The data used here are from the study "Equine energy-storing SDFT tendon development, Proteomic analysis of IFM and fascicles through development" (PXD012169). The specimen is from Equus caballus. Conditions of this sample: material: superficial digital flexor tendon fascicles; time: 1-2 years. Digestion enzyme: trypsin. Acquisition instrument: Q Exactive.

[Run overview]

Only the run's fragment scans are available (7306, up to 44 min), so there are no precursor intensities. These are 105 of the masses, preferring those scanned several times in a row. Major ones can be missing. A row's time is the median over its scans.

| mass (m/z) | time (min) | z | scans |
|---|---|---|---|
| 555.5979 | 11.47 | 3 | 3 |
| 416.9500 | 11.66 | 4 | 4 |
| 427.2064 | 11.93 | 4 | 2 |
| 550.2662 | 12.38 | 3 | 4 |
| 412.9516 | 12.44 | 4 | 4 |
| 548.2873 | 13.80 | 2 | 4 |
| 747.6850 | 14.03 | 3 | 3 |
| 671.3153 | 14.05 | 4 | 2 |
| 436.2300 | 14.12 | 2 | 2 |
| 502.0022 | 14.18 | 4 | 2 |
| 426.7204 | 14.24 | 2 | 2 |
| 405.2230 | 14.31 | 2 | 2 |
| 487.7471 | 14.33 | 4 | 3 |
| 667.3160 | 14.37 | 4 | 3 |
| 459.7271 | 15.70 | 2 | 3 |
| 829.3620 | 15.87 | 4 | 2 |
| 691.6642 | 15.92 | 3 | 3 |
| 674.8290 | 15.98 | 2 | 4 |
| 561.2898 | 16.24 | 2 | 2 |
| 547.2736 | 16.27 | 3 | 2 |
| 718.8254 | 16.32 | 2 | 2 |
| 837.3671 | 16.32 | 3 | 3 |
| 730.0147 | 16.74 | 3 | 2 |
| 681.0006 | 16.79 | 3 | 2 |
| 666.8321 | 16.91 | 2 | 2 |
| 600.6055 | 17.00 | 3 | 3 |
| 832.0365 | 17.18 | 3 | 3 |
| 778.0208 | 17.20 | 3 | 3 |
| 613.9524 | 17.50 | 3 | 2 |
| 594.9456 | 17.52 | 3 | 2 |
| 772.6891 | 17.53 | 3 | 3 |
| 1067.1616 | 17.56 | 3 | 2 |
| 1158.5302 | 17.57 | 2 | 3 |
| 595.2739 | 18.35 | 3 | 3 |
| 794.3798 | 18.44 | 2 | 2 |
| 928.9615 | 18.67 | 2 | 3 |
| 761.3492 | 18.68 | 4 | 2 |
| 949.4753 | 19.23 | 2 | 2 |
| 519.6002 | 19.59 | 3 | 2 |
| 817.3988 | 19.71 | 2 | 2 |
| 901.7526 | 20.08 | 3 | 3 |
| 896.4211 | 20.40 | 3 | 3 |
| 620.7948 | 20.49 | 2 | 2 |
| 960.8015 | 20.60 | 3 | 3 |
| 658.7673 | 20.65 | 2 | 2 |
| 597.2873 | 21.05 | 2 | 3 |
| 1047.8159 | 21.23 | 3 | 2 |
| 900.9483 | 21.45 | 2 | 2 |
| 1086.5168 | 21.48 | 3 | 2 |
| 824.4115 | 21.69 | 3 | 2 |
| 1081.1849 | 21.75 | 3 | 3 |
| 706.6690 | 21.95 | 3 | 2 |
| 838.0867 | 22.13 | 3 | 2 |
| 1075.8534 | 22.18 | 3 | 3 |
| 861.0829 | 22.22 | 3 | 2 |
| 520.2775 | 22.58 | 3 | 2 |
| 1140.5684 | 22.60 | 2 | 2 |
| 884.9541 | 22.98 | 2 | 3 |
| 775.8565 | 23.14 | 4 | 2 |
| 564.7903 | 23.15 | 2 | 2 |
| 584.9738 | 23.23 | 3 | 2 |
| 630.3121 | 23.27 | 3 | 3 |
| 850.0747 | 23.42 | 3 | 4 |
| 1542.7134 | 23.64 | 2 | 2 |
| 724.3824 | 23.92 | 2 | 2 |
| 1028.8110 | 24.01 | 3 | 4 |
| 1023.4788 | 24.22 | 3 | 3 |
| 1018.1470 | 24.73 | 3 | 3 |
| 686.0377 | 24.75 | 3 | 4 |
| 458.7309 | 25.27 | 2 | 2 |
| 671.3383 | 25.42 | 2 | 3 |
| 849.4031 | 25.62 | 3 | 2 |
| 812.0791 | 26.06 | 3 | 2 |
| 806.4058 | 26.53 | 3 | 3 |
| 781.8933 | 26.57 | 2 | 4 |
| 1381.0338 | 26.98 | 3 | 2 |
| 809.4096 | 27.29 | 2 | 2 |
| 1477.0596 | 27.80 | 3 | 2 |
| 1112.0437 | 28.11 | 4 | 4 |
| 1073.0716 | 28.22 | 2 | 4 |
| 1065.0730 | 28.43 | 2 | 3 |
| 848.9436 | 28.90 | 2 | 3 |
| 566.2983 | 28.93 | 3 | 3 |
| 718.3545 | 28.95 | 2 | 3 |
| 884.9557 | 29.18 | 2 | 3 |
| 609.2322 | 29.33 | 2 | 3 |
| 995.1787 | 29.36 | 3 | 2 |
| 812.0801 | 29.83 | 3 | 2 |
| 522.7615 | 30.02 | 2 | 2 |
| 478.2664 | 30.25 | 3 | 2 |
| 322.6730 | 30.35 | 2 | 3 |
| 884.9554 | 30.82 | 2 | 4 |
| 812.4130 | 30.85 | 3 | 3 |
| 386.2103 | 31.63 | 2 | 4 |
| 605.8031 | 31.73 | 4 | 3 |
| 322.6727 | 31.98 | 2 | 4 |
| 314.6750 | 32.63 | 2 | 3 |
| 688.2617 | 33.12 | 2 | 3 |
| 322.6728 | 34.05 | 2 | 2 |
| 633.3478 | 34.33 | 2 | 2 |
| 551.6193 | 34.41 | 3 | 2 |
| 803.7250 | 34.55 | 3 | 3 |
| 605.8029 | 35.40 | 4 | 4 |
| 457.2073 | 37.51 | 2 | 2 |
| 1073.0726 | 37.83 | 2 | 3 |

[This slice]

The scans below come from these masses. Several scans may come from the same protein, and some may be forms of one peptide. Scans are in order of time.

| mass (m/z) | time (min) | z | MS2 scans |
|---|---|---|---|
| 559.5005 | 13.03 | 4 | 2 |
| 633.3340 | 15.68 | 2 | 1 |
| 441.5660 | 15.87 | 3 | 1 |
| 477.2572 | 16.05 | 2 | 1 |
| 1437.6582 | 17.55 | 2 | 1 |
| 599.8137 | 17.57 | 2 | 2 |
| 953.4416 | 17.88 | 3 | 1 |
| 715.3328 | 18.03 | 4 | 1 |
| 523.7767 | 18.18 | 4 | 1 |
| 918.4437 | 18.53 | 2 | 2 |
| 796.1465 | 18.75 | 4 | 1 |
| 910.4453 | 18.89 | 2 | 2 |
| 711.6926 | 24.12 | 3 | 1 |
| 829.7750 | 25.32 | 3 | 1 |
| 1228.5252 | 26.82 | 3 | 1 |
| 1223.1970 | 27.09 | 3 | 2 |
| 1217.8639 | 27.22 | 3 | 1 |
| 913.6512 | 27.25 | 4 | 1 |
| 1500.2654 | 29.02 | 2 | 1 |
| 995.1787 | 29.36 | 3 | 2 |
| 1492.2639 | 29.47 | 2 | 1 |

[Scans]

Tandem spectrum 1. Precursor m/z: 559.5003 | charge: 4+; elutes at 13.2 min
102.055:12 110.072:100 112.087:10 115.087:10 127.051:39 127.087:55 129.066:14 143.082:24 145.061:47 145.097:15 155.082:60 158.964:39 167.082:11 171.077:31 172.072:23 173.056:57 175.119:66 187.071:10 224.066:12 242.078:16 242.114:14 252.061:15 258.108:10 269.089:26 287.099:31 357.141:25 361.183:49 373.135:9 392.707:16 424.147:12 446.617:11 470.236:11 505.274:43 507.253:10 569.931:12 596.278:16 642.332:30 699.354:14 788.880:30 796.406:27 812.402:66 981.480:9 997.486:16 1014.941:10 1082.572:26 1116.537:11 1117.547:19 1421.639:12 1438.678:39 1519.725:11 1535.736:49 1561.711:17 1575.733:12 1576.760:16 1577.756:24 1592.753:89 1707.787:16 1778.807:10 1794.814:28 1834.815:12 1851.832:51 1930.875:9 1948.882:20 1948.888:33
Peaks accounted for: no ion series assigned
Rank 1: no confident match

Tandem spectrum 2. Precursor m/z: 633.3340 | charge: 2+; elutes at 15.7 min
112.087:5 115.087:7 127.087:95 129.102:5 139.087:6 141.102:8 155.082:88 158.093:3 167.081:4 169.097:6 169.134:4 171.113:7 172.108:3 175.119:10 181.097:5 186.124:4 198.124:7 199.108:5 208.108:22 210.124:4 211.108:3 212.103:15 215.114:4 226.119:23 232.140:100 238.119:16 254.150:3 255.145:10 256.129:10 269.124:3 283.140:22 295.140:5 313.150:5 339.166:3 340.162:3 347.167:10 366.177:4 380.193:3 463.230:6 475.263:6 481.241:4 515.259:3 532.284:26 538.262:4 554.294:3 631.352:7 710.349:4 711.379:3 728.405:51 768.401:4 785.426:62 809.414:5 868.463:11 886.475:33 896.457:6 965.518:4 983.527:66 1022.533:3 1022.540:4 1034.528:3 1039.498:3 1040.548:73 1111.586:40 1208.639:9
Peaks accounted for: 175.119 (y1+), 232.140 (y2+), 347.167 (y3+), 475.263 (y4+), 532.284 (y5+), 631.352 (y6+), 728.405 (y7+), 785.426 (y8+), 886.475 (y9+), 983.527 (y10+), 1040.548 (y11+), 1111.586 (y12+), 1208.639 (y13+), 155.082 (b2+), 226.119 (b3+), 283.140 (b4+), 380.193 (b5+), 481.241 (b6+), 538.262 (b7+), 1034.528 (b12+), 158.093 (y1-NH3+), 215.114 (y2-NH3+), 515.259 (y5-NH3+), 711.379 (y7-NH3+), 768.401 (y8-NH3+), 868.463 (y9-H2O+), 965.518 (y10-H2O+), 1022.540 (y11-H2O+), 208.108 (b3-H2O+), 463.230 (b6-H2O+), 127.087 (a2+), 198.124 (a3+), 255.145 (a4+), 141.102 (int. PA-CO), 169.097 (int. PA), 171.113 (int. PT-CO), 181.097 (int. PT-H2O), 186.124 (int. GK), 199.108 (int. PT), 238.119 (int. GPT-H2O), 254.150 (int. GPV), 256.129 (int. GPT), 313.150 (int. GPTG), 554.294 (int. PVGKDG), 112.087 (imm R-NH3)
Rank 1: GPAGPTGPVGKDGR (prob. 0.99)

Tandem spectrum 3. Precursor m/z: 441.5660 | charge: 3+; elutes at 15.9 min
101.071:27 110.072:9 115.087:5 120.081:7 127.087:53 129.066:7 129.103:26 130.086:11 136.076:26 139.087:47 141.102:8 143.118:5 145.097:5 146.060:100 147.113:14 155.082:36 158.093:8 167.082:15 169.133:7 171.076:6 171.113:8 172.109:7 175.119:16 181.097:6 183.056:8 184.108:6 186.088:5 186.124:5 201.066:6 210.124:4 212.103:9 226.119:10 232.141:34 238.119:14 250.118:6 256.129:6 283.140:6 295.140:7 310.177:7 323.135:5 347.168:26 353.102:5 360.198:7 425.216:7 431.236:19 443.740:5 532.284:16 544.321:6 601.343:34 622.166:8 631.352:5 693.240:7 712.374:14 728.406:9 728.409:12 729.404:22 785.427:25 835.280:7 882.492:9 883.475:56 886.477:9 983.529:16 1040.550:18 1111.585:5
Compared with scan 2, this peptide measures about 57.02 Da heavier. Recurring here: scan 2's y5+, y6+, y7+, y8+, y9+, y10+, y11+ and y12+. Shifted by that mass: that scan's b2+ to 212.103, b3+ to 283.140.
Peaks accounted for: 175.119 (y1+), 232.141 (y2+), 347.168 (y3+), 532.284 (y5+), 631.352 (y6+), 728.406 (y7+), 785.427 (y8+), 886.477 (y9+), 443.740 (y9++), 983.529 (y10+), 1040.550 (y11+), 1111.585 (y12+), 212.103 (b2+), 283.140 (b3+), 158.093 (y1-NH3+), 184.108 (a2+), 226.119 (int. PAG), 238.119 (int. GPT-H2O), 256.129 (int. GPT)
Rank 1: (cam)-GPAGPTGPVGKDGR (prob. 0.60)

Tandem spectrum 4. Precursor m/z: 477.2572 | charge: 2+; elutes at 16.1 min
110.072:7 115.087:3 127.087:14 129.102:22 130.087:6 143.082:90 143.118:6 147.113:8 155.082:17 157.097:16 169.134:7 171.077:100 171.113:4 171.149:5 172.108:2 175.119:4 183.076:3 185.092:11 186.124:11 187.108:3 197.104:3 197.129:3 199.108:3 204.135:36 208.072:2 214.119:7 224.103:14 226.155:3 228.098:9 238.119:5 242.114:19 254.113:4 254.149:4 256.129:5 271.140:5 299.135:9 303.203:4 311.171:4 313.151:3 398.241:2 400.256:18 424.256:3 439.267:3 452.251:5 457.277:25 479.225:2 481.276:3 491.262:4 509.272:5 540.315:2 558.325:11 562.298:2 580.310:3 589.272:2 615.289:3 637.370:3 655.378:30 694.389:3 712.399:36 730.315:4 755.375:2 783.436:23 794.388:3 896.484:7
Peaks accounted for: 147.113 (y1+), 204.135 (y2+), 303.203 (y3+), 400.256 (y4+), 457.277 (y5+), 558.325 (y6+), 655.378 (y7+), 712.399 (y8+), 783.436 (y9+), 896.484 (y10+), 171.077 (b2+), 242.114 (b3+), 299.135 (b4+), 129.102 (y1-H2O+), 130.087 (y1-NH3+), 186.124 (y2-H2O+), 187.108 (y2-NH3+), 540.315 (y6-H2O+), 637.370 (y7-H2O+), 694.389 (y8-H2O+), 224.103 (b3-H2O+), 479.225 (b6-H2O+), 143.082 (a2+), 214.119 (a3+), 271.140 (a4+), 127.087 (int. GP-CO), 155.082 (int. GP), 157.097 (int. VG), 169.134 (int. PV-CO), 171.113 (int. PT-CO), 185.092 (int. P(ox)A), 197.129 (int. PV), 199.108 (int. PT), 238.119 (int. GPT-H2O), 254.149 (int. GPV), 256.129 (int. GPT), 311.171 (int. GPVG), 313.151 (int. GPTG), 452.251 (int. PTGPV), 509.272 (int. PTGPVG)
Rank 1: GP(ox)AGPTGPVGK (prob. 0.90)

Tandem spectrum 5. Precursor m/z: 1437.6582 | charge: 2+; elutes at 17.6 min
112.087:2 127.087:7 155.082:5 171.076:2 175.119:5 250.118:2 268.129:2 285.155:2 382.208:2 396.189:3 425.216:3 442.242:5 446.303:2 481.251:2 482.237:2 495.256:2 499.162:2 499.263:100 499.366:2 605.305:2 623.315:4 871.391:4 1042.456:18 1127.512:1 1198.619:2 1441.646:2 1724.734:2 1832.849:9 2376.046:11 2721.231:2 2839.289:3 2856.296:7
Peaks accounted for: 175.119 (y1+), 442.242 (y4+), 499.263 (y5+), 871.391 (y9+), 1042.456 (y11+), 1441.646 (y15+), 155.082 (b2+), 268.129 (b3+), 396.189 (b5+), 495.256 (b6+), 623.315 (b8+), 1832.849 (b21+), 2376.046 (b27+), 425.216 (y4-NH3+), 482.237 (y5-NH3+), 250.118 (b3-H2O+), 605.305 (b8-H2O+), 127.087 (a2+), 171.076 (int. P(ox)G), 285.155 (int. GAVG), 112.087 (imm R-NH3)
Rank 1: GPP(ox)GAVGAP(ox)GVNGAP(ox)GEAGRDGNP(ox)GSDGPP(ox)GR (prob. 0.35)

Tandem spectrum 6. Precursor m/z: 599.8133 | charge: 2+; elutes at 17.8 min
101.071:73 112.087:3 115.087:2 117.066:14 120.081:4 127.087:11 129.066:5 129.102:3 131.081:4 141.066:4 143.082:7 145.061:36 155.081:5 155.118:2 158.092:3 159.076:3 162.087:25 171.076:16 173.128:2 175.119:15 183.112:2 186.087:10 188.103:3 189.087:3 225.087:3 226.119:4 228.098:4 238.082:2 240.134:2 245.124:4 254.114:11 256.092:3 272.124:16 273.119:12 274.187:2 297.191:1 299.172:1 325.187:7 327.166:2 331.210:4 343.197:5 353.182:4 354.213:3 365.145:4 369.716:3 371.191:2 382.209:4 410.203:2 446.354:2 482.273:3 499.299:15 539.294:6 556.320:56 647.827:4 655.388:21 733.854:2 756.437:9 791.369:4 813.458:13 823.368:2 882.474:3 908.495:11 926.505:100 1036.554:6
Peaks accounted for: 175.119 (y1+), 274.187 (y2+), 331.210 (y3+), 499.299 (y5+), 556.320 (y6+), 655.388 (y7+), 756.437 (y8+), 813.458 (y9+), 926.505 (y10+), 145.061 (b2+), 273.119 (b3+), 158.092 (y1-NH3+), 482.273 (y5-NH3+), 539.294 (y6-NH3+), 369.716 (y8-H2O++), 908.495 (y10-H2O+), 1036.554 (y11-H2O+), 256.092 (b3-NH3+), 117.066 (a2+), 245.124 (a3+), 127.087 (int. GP-CO), 129.066 (int. AG), 131.081 (int. GT-CO), 141.066 (int. GT-H2O), 143.082 (int. P(ox)G-CO), 155.081 (int. GP), 159.076 (int. GT), 171.076 (int. P(ox)G), 186.087 (int. GQ), 226.119 (int. GPA), 254.114 (int. P(ox)GT-H2O), 272.124 (int. P(ox)GT), 325.187 (int. VGPA), 371.191 (int. P(ox)GTV), 101.071 (imm Q), 112.087 (imm R-NH3)
Rank 1: SGQP(ox)GTVGPAGVR (prob. 0.90)

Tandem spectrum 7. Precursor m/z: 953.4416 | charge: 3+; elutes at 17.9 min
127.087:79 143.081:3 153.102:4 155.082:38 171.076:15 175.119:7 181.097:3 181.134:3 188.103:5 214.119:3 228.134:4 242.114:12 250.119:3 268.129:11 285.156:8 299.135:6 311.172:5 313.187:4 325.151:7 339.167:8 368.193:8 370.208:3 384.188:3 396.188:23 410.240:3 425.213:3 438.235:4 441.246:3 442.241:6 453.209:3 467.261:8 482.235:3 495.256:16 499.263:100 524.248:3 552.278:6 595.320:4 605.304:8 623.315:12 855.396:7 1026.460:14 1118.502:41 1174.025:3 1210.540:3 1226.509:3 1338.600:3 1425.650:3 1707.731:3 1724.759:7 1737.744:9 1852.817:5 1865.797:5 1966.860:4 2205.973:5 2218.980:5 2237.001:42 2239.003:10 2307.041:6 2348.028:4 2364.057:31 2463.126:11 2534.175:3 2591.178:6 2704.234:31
Peaks accounted for: 175.119 (y1+), 442.241 (y4+), 499.263 (y5+), 855.396 (y9+), 1026.460 (y11+), 1425.650 (y15+), 1724.759 (y18+), 1852.817 (y20+), 1966.860 (y21+), 1118.502 (y24++), 2307.041 (y25+), 2364.057 (y26+), 2463.126 (y27+), 2534.175 (y28+), 2591.178 (y29+), 2704.234 (y30+), 155.082 (b2+), 268.129 (b3+), 325.151 (b4+), 396.188 (b5+), 495.256 (b6+), 552.278 (b7+), 623.315 (b8+), 425.213 (y4-NH3+), 482.235 (y5-NH3+), 299.135 (y6-NH3++), 1707.731 (y18-NH3+), 2218.980 (y24-NH3+), 1174.025 (y26-NH3++), 250.119 (b3-H2O+), 605.304 (b8-H2O+), 127.087 (a2+), 368.193 (a5+), 467.261 (a6+), 595.320 (a8+), 143.081 (int. P(ox)G-CO), 171.076 (int. P(ox)G), 214.119 (int. VN), 228.134 (int. GAV), 242.114 (int. P(ox)GA), 285.156 (int. GAVG), 339.167 (int. PP(ox)GA), 384.188 (int. P(ox)GVN), 438.235 (int. PP(ox)GAV)
Rank 1: GPP(ox)GAVGAP(ox)GVNGAP(ox)GEAGRDGNPGSDGPP(ox)GR (prob. 0.65)

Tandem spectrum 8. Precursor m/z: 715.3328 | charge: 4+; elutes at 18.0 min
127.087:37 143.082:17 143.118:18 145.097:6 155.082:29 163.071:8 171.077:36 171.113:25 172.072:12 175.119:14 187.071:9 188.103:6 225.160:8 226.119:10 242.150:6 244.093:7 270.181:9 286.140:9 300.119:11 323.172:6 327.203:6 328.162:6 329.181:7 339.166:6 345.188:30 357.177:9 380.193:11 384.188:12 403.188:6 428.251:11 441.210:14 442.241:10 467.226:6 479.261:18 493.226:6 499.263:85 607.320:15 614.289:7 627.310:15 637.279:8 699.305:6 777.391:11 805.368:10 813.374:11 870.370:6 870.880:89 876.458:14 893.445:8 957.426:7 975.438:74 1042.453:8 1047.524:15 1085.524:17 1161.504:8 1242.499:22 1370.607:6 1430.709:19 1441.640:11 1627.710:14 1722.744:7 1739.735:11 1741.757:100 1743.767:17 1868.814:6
Peaks accounted for: 175.119 (y1+), 345.188 (y3+), 442.241 (y4+), 499.263 (y5+), 614.289 (y6+), 493.226 (y10++), 1042.453 (y11+), 1370.607 (y14+), 1441.640 (y15+), 1627.710 (y17+), 870.880 (y18++), 1868.814 (y20+), 155.082 (b2+), 380.193 (b5+), 479.261 (b6+), 607.320 (b8+), 777.391 (b10+), 876.458 (b11+), 1047.524 (b13+), 328.162 (y3-NH3+), 1722.744 (y18-H2O+), 127.087 (a2+), 143.082 (int. P(ox)G-CO), 143.118 (int. AV-CO), 171.077 (int. P(ox)G), 171.113 (int. AV), 172.072 (int. NG), 187.071 (int. GE), 226.119 (int. PGA), 300.119 (int. P(ox)GE), 323.172 (int. PPGA), 384.188 (int. P(ox)GVN), 441.210 (int. P(ox)GVNG)
Rank 1: GPPGAVGAP(ox)GVNGAP(ox)GEAGRDGNP(ox)GSDGPP(ox)GR (prob. 0.70)

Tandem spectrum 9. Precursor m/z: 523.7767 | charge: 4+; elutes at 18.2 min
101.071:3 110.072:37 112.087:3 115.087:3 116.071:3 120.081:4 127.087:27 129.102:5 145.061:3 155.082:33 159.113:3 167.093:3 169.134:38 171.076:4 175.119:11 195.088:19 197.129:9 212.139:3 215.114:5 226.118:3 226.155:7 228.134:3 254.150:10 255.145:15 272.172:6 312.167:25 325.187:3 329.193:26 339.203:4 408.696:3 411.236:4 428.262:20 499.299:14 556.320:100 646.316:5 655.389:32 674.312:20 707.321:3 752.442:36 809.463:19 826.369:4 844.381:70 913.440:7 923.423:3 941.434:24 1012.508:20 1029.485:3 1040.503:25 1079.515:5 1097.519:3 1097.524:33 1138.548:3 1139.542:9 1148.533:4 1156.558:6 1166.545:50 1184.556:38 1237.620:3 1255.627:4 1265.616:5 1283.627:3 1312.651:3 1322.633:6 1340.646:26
Peaks accounted for: 175.119 (y1+), 272.172 (y2+), 329.193 (y3+), 428.262 (y4+), 499.299 (y5+), 556.320 (y6+), 655.389 (y7+), 752.442 (y8+), 809.463 (y9+), 195.088 (b2+), 674.312 (b6+), 844.381 (b8+), 941.434 (b9+), 1040.503 (b10+), 1097.524 (b11+), 1184.556 (b12+), 1283.627 (b13+), 1340.646 (b14+), 255.145 (y2-NH3+), 312.167 (y3-NH3+), 411.236 (y4-NH3+), 826.369 (b8-H2O+), 923.423 (b9-H2O+), 1079.515 (b11-H2O+), 1166.545 (b12-H2O+), 1265.616 (b13-H2O+), 1322.633 (b14-H2O+), 167.093 (a2+), 646.316 (a6+), 913.440 (a9+), 1012.508 (a10+), 1156.558 (a12+), 1255.627 (a13+), 1312.651 (a14+), 127.087 (int. GP-CO), 145.061 (int. GS), 155.082 (int. GP), 169.134 (int. PV-CO), 171.076 (int. P(ox)G), 197.129 (int. PV), 228.134 (int. VGA), 254.150 (int. GPV), 325.187 (int. PVGA), 110.072 (imm H), 112.087 (imm R-NH3)
Rank 1: HGHRGEP(ox)GPVGSVGPVGAVGPR (prob. 0.75)

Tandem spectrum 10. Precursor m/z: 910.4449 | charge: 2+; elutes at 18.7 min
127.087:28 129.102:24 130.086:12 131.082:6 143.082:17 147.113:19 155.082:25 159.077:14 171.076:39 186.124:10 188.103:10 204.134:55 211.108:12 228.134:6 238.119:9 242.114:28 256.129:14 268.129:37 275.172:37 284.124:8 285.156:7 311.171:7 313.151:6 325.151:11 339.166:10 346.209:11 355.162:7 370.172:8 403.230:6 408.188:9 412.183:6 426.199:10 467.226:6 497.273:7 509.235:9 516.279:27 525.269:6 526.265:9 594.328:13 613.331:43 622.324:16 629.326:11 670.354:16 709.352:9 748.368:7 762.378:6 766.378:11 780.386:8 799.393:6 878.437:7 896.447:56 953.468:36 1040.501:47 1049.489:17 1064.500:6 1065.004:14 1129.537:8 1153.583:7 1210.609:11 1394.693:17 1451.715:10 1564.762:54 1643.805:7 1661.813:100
Peaks accounted for: 147.113 (y1+), 204.134 (y2+), 275.172 (y3+), 346.209 (y4+), 403.230 (y5+), 516.279 (y6+), 613.331 (y7+), 670.354 (y8+), 896.447 (y10+), 953.468 (y11+), 1040.501 (y12+), 1153.583 (y13+), 1210.609 (y14+), 1394.693 (y16+), 1451.715 (y17+), 1564.762 (y18+), 1661.813 (y19+), 159.077 (b2+), 256.129 (b3+), 426.199 (b5+), 780.386 (b9+), 129.102 (y1-H2O+), 130.086 (y1-NH3+), 186.124 (y2-H2O+), 766.378 (y9-NH3+), 1643.805 (y19-H2O+), 238.119 (b3-H2O+), 408.188 (b5-H2O+), 762.378 (b9-H2O+), 131.082 (a2+), 228.134 (a3+), 127.087 (int. GP-CO), 143.082 (int. AA), 155.082 (int. GP), 171.076 (int. P(ox)G), 211.108 (int. PP(ox)), 242.114 (int. GPS), 268.129 (int. GPP(ox)), 284.124 (int. GP(ox)P(ox)), 313.151 (int. P(ox)GAA), 325.151 (int. GPP(ox)G), 339.166 (int. PP(ox)GA), 355.162 (int. P(ox)GPS), 370.172 (int. P(ox)GAAG), 412.183 (int. P(ox)GPSG), 467.226 (int. PP(ox)GAAG), 509.235 (int. PP(ox)GPSG), 525.269 (int. P(ox)GPSGI)
Rank 1: TGPP(ox)GPSGISGP(ox)P(ox)GPP(ox)GAAGK (prob. 0.65) / TGPP(ox)GPSGISGPP(ox)GP(ox)P(ox)GAAGK (prob. 0.10)

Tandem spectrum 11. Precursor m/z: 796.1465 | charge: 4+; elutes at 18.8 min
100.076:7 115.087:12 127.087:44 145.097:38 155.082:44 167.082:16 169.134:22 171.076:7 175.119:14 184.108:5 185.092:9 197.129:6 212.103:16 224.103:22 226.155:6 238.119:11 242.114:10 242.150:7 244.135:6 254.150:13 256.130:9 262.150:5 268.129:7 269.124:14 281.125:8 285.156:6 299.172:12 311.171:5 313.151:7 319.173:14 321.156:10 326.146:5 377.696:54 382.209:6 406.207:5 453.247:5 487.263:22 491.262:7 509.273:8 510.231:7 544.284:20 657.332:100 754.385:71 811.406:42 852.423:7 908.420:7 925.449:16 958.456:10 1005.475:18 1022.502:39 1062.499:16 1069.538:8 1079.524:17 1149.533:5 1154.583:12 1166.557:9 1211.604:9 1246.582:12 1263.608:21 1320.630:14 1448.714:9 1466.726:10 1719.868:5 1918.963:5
Peaks accounted for: no ion series assigned
Rank 1: not identified

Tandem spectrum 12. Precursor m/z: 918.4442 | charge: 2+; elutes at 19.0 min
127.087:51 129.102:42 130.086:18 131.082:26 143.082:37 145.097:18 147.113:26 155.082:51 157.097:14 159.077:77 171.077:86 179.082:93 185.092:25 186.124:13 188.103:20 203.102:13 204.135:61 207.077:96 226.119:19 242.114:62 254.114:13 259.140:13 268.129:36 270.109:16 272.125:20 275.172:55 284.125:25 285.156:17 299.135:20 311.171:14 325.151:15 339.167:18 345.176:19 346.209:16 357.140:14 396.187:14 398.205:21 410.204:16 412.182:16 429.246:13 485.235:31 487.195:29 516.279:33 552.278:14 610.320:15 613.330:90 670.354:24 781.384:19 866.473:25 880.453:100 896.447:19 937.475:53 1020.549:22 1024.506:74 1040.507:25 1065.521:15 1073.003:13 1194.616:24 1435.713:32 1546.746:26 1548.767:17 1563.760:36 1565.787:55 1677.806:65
Peaks accounted for: 147.113 (y1+), 204.135 (y2+), 275.172 (y3+), 346.209 (y4+), 516.279 (y6+), 613.330 (y7+), 670.354 (y8+), 880.453 (y10+), 937.475 (y11+), 1024.506 (y12+), 1194.616 (y14+), 1677.806 (y19+), 159.077 (b2+), 272.125 (b3+), 129.102 (y1-H2O+), 130.086 (y1-NH3+), 186.124 (y2-H2O+), 1546.746 (y18-H2O+), 254.114 (b3-H2O+), 131.082 (a2+), 242.114 (int. SGP), 268.129 (int. GPP(ox)), 284.125 (int. GP(ox)P(ox)), 325.151 (int. GPP(ox)G), 339.167 (int. PP(ox)GA), 345.176 (int. SGIS), 410.204 (int. PP(ox)GAA)
Rank 1: TGP(ox)P(ox)GP(ox)SGISGPP(ox)GPP(ox)GAAGK (prob. 0.70)

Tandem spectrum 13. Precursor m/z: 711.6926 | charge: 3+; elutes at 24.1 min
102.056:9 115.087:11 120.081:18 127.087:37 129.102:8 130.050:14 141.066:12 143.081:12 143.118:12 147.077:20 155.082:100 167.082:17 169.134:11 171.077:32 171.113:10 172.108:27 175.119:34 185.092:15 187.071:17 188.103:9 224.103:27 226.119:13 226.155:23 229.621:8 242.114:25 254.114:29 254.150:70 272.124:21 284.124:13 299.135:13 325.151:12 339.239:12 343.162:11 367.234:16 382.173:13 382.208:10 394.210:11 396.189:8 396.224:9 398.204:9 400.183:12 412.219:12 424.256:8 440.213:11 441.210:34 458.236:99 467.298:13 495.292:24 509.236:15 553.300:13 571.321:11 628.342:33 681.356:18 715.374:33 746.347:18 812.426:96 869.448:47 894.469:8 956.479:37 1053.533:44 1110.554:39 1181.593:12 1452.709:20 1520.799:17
Peaks accounted for: 175.119 (y1+), 458.236 (y4+), 229.621 (y4++), 571.321 (y5+), 628.342 (y6+), 715.374 (y7+), 812.426 (y8+), 869.448 (y9+), 956.479 (y10+), 1053.533 (y11+), 1110.554 (y12+), 1181.593 (y13+), 1452.709 (y16+), 187.071 (b2+), 284.124 (b3+), 440.213 (b5+), 553.300 (b6+), 681.356 (b8+), 441.210 (y4-NH3+), 398.204 (y8-NH3++), 412.219 (a5+), 127.087 (int. PG-CO), 143.081 (int. P(ox)G-CO), 143.118 (int. LG-CO), 155.082 (int. PG), 171.077 (int. P(ox)G), 171.113 (int. LG), 185.092 (int. AP(ox)), 226.119 (int. AGP), 242.114 (int. GAP(ox)), 254.114 (int. P(ox)GT-H2O), 254.150 (int. PGV), 272.124 (int. P(ox)GT), 299.135 (int. GAP(ox)G), 343.162 (int. AP(ox)GT), 367.234 (int. PGVL), 400.183 (int. P(ox)GTAG), 424.256 (int. PGVLG), 495.292 (int. PGVLGA), 102.056 (imm E)
Rank 1: GEPGVLGAP(ox)GTAGPSGPSGLPGER (prob. 0.70)

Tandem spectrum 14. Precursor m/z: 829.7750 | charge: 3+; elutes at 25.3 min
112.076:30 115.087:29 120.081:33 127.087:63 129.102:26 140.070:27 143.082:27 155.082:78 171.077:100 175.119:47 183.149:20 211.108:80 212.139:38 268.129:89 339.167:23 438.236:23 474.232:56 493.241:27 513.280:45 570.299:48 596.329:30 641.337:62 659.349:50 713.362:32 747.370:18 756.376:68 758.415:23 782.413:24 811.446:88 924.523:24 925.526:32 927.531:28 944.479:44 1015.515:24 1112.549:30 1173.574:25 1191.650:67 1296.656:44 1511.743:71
Peaks accounted for: 175.119 (y1+), 570.299 (y6+), 641.337 (y7+), 811.446 (y9+), 924.523 (y10+), 1191.650 (y13+), 596.329 (y13++), 513.280 (b5+), 782.413 (b8+), 1296.656 (b14+), 268.129 (int. P(ox)GP), 339.167 (int. AGPP(ox)), 438.236 (int. P(ox)GPLG)
Rank 1: GERGLP(ox)GVAGSLGEP(ox)GPLGIAGPP(ox)GAR (prob. 0.35)

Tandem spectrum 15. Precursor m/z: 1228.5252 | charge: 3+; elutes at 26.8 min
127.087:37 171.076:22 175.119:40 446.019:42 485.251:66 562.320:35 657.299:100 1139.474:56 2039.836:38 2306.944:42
Peaks accounted for: no ion series assigned
Rank 1: unidentified

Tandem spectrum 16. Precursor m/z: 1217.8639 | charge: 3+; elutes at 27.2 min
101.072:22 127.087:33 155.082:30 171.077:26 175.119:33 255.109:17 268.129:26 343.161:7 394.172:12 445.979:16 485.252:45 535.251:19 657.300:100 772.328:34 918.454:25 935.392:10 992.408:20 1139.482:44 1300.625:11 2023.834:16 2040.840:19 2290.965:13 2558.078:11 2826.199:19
Peaks accounted for: no ion series assigned
Rank 1: none found

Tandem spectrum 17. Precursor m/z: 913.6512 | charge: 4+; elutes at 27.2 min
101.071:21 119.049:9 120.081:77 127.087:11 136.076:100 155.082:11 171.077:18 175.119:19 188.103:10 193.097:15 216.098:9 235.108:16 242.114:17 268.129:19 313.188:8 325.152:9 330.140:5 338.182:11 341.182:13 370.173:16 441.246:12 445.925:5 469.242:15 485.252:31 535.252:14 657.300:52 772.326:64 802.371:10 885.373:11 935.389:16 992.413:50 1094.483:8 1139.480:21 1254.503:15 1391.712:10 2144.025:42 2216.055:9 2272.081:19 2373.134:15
Peaks accounted for: 175.119 (y1+), 338.182 (y2+), 485.252 (y3+), 657.300 (y5+), 772.326 (y6+), 935.389 (y7+), 992.413 (y8+), 1139.480 (y9+), 1254.503 (y10+), 330.140 (b4+), 1094.483 (b13+), 127.087 (int. GP-CO), 155.082 (int. GP), 171.077 (int. P(ox)G), 188.103 (int. SQ-CO), 216.098 (int. SQ), 242.114 (int. GPS), 268.129 (int. GPP(ox)), 325.152 (int. GPP(ox)G), 370.173 (int. SQGP), 535.252 (int. PP(ox)GPP(ox)G), 101.071 (imm Q), 120.081 (imm F), 136.076 (imm Y)
Rank 1: GSQGSQGPAGPP(ox)GPP(ox)GPP(ox)GPPGPSGGGYDFGYDGDFYR (prob. 0.10) / GSQGSQGPAGPP(ox)GPP(ox)GPPGPP(ox)GPSGGGYDFGYDGDFYR (prob. 0.10) / GSQGSQGPAGPP(ox)GPPGPP(ox)GPP(ox)GPSGGGYDFGYDGDFYR (prob. 0.10)

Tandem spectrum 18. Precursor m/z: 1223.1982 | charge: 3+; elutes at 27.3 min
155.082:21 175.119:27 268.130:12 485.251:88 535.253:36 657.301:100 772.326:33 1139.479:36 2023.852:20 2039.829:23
Peaks accounted for: no ion series assigned
Rank 1: unknown

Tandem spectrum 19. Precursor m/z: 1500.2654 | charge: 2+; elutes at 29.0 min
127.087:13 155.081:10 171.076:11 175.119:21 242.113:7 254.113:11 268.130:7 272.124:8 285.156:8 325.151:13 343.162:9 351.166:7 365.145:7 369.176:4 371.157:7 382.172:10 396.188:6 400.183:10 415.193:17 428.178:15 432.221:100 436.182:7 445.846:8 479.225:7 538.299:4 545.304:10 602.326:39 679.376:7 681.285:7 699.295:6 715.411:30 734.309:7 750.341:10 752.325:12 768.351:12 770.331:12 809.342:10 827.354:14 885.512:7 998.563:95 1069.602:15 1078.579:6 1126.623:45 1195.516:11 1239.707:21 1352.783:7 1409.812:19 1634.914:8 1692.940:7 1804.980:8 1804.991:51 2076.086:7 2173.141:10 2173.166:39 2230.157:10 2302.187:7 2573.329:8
Peaks accounted for: 175.119 (y1+), 432.221 (y4+), 545.304 (y5+), 602.326 (y6+), 715.411 (y7+), 885.512 (y9+), 998.563 (y10+), 1069.602 (y11+), 1126.623 (y12+), 1239.707 (y13+), 1352.783 (y14+), 1409.812 (y15+), 1634.914 (y17+), 1804.991 (y19+), 2173.166 (y23+), 155.081 (b2+), 242.113 (b3+), 428.178 (b5+), 699.295 (b8+), 770.331 (b9+), 827.354 (b10+), 1195.516 (b14+), 415.193 (y4-NH3+), 1078.579 (y23-NH3++), 681.285 (b8-H2O+), 752.325 (b9-H2O+), 809.342 (b10-H2O+), 127.087 (a2+), 400.183 (a5+), 171.076 (int. P(ox)G), 254.113 (int. P(ox)GT-H2O), 268.130 (int. GPP(ox)), 272.124 (int. P(ox)GT), 325.151 (int. GPP(ox)G), 343.162 (int. P(ox)GTA), 369.176 (int. PP(ox)GT), 371.157 (int. PSGE), 396.188 (int. P(ox)GPQ)
Rank 1: GPSGEP(ox)GTAGPP(ox)GTP(ox)GPQGLLGAP(ox)GILGLP(ox)GSR (prob. 0.70)

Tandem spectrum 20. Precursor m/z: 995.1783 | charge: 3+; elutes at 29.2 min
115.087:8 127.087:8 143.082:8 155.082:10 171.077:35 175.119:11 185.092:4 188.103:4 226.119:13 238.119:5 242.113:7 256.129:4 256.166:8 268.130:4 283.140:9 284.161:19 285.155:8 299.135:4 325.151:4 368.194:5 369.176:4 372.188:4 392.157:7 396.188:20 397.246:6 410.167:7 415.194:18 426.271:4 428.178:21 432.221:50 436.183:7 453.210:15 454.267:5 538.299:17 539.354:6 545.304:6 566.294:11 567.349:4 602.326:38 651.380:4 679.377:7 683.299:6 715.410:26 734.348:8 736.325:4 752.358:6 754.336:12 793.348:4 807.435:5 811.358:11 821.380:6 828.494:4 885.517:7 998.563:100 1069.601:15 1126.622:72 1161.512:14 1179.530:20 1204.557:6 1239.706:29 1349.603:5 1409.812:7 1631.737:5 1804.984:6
Peaks accounted for: 175.119 (y1+), 432.221 (y4+), 545.304 (y5+), 602.326 (y6+), 715.410 (y7+), 828.494 (y8+), 885.517 (y9+), 998.563 (y10+), 1069.601 (y11+), 1126.622 (y12+), 1239.706 (y13+), 1409.812 (y15+), 1804.984 (y19+), 155.082 (b2+), 242.113 (b3+), 299.135 (b4+), 428.178 (b5+), 683.299 (b8+), 754.336 (b9+), 811.358 (b10+), 1179.530 (b14+), 1349.603 (b16+), 1631.737 (b19+), 415.194 (y4-NH3+), 410.167 (b5-H2O+), 736.325 (b9-H2O+), 793.348 (b10-H2O+), 1161.512 (b14-H2O+), 127.087 (a2+), 143.082 (int. P(ox)G-CO), 171.077 (int. P(ox)G), 185.092 (int. PS), 226.119 (int. PQ), 238.119 (int. PGT-H2O), 256.129 (int. PGT), 268.130 (int. GPP(ox)), 283.140 (int. GPQ), 284.161 (int. P(ox)GI), 325.151 (int. GPP(ox)G), 369.176 (int. PP(ox)GT), 396.188 (int. P(ox)GPQ), 397.246 (int. P(ox)GIL), 453.210 (int. P(ox)GPQG), 454.267 (int. P(ox)GILG), 566.294 (int. P(ox)GPQGL), 567.349 (int. P(ox)GILGL)
Rank 1: GPSGEPGTAGPP(ox)GTP(ox)GPQGLLGAP(ox)GILGLP(ox)GSR (prob. 0.65)

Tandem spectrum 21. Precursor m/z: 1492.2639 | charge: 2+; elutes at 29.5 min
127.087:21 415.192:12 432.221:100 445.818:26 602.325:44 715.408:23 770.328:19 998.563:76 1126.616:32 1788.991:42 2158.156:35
Peaks accounted for: 432.221 (y4+), 602.325 (y6+), 715.408 (y7+), 998.563 (y10+), 1126.616 (y12+), 1788.991 (y19+), 770.328 (b9+), 415.192 (y4-NH3+), 127.087 (a2+)
Rank 1: GPSGEP(ox)GTAGPP(ox)GTPGPQGLLGAP(ox)GILGLP(ox)GSR (prob. 0.35)

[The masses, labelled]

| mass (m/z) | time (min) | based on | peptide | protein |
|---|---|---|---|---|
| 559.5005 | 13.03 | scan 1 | no label | - |
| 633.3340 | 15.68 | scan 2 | GPAGPTGPVGKDGR | COL1A2 |
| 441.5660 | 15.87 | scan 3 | (cam)-GPAGPTGPVGKDGR (uncertain) | COL1A2, if the peptide is right |
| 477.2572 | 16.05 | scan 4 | GP(ox)AGPTGPVGK | COL1A2 |
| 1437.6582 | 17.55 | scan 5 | GPP(ox)GAVGAP(ox)GVNGAP(ox)GEAGRDGNP(ox)GSDGPP(ox)GR (only a guess) | COL1A2, if the peptide is right |
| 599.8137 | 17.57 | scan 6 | SGQP(ox)GTVGPAGVR | COL1A2 |
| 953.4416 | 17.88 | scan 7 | GPP(ox)GAVGAP(ox)GVNGAP(ox)GEAGRDGNPGSDGPP(ox)GR (uncertain) | COL1A2, if the peptide is right |
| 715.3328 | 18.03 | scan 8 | GPPGAVGAP(ox)GVNGAP(ox)GEAGRDGNP(ox)GSDGPP(ox)GR (uncertain) | COL1A2, if the peptide is right |
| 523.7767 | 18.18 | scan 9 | HGHRGEP(ox)GPVGSVGPVGAVGPR (uncertain) | COL1A2, if the peptide is right |
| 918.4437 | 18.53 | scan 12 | TGP(ox)P(ox)GP(ox)SGISGPP(ox)GPP(ox)GAAGK (uncertain) | COL1A2, if the peptide is right |
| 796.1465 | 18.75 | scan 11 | no label | - |
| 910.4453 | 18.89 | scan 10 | TGPP(ox)GPSGISGP(ox)P(ox)GPP(ox)GAAGK (uncertain) | COL1A2, if the peptide is right |
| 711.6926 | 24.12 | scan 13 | GEPGVLGAP(ox)GTAGPSGPSGLPGER (uncertain) | COL1A2, if the peptide is right |
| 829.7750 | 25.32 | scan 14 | GERGLP(ox)GVAGSLGEP(ox)GPLGIAGPP(ox)GAR (only a guess) | COL1A2, if the peptide is right |
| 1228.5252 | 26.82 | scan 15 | no label | - |
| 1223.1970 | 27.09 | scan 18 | no label | - |
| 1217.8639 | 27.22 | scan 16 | no label | - |
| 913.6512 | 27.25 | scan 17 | GSQGSQGPAGPP(ox)GPP(ox)GPP(ox)GPPGPSGGGYDFGYDGDFYR (only a guess) | COL1A2, if the peptide is right |
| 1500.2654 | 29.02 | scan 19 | GPSGEP(ox)GTAGPP(ox)GTP(ox)GPQGLLGAP(ox)GILGLP(ox)GSR (uncertain) | COL1A2, if the peptide is right |
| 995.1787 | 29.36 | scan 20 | GPSGEPGTAGPP(ox)GTP(ox)GPQGLLGAP(ox)GILGLP(ox)GSR (uncertain) | COL1A2, if the peptide is right |
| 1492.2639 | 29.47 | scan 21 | GPSGEP(ox)GTAGPP(ox)GTPGPQGLLGAP(ox)GILGLP(ox)GSR (only a guess) | COL1A2, if the peptide is right |

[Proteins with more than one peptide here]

- Scans 2, 4 and 6: 3 peptides of Collagen type I alpha 2 chain (COL1A2, F6RTI8). These scans cover residues 1052-1078 of its 1364 residues. Scans 3, 5, 7, 8, 9, 10, 12, 13, 14, 17, 19, 20 and 21 may belong here too.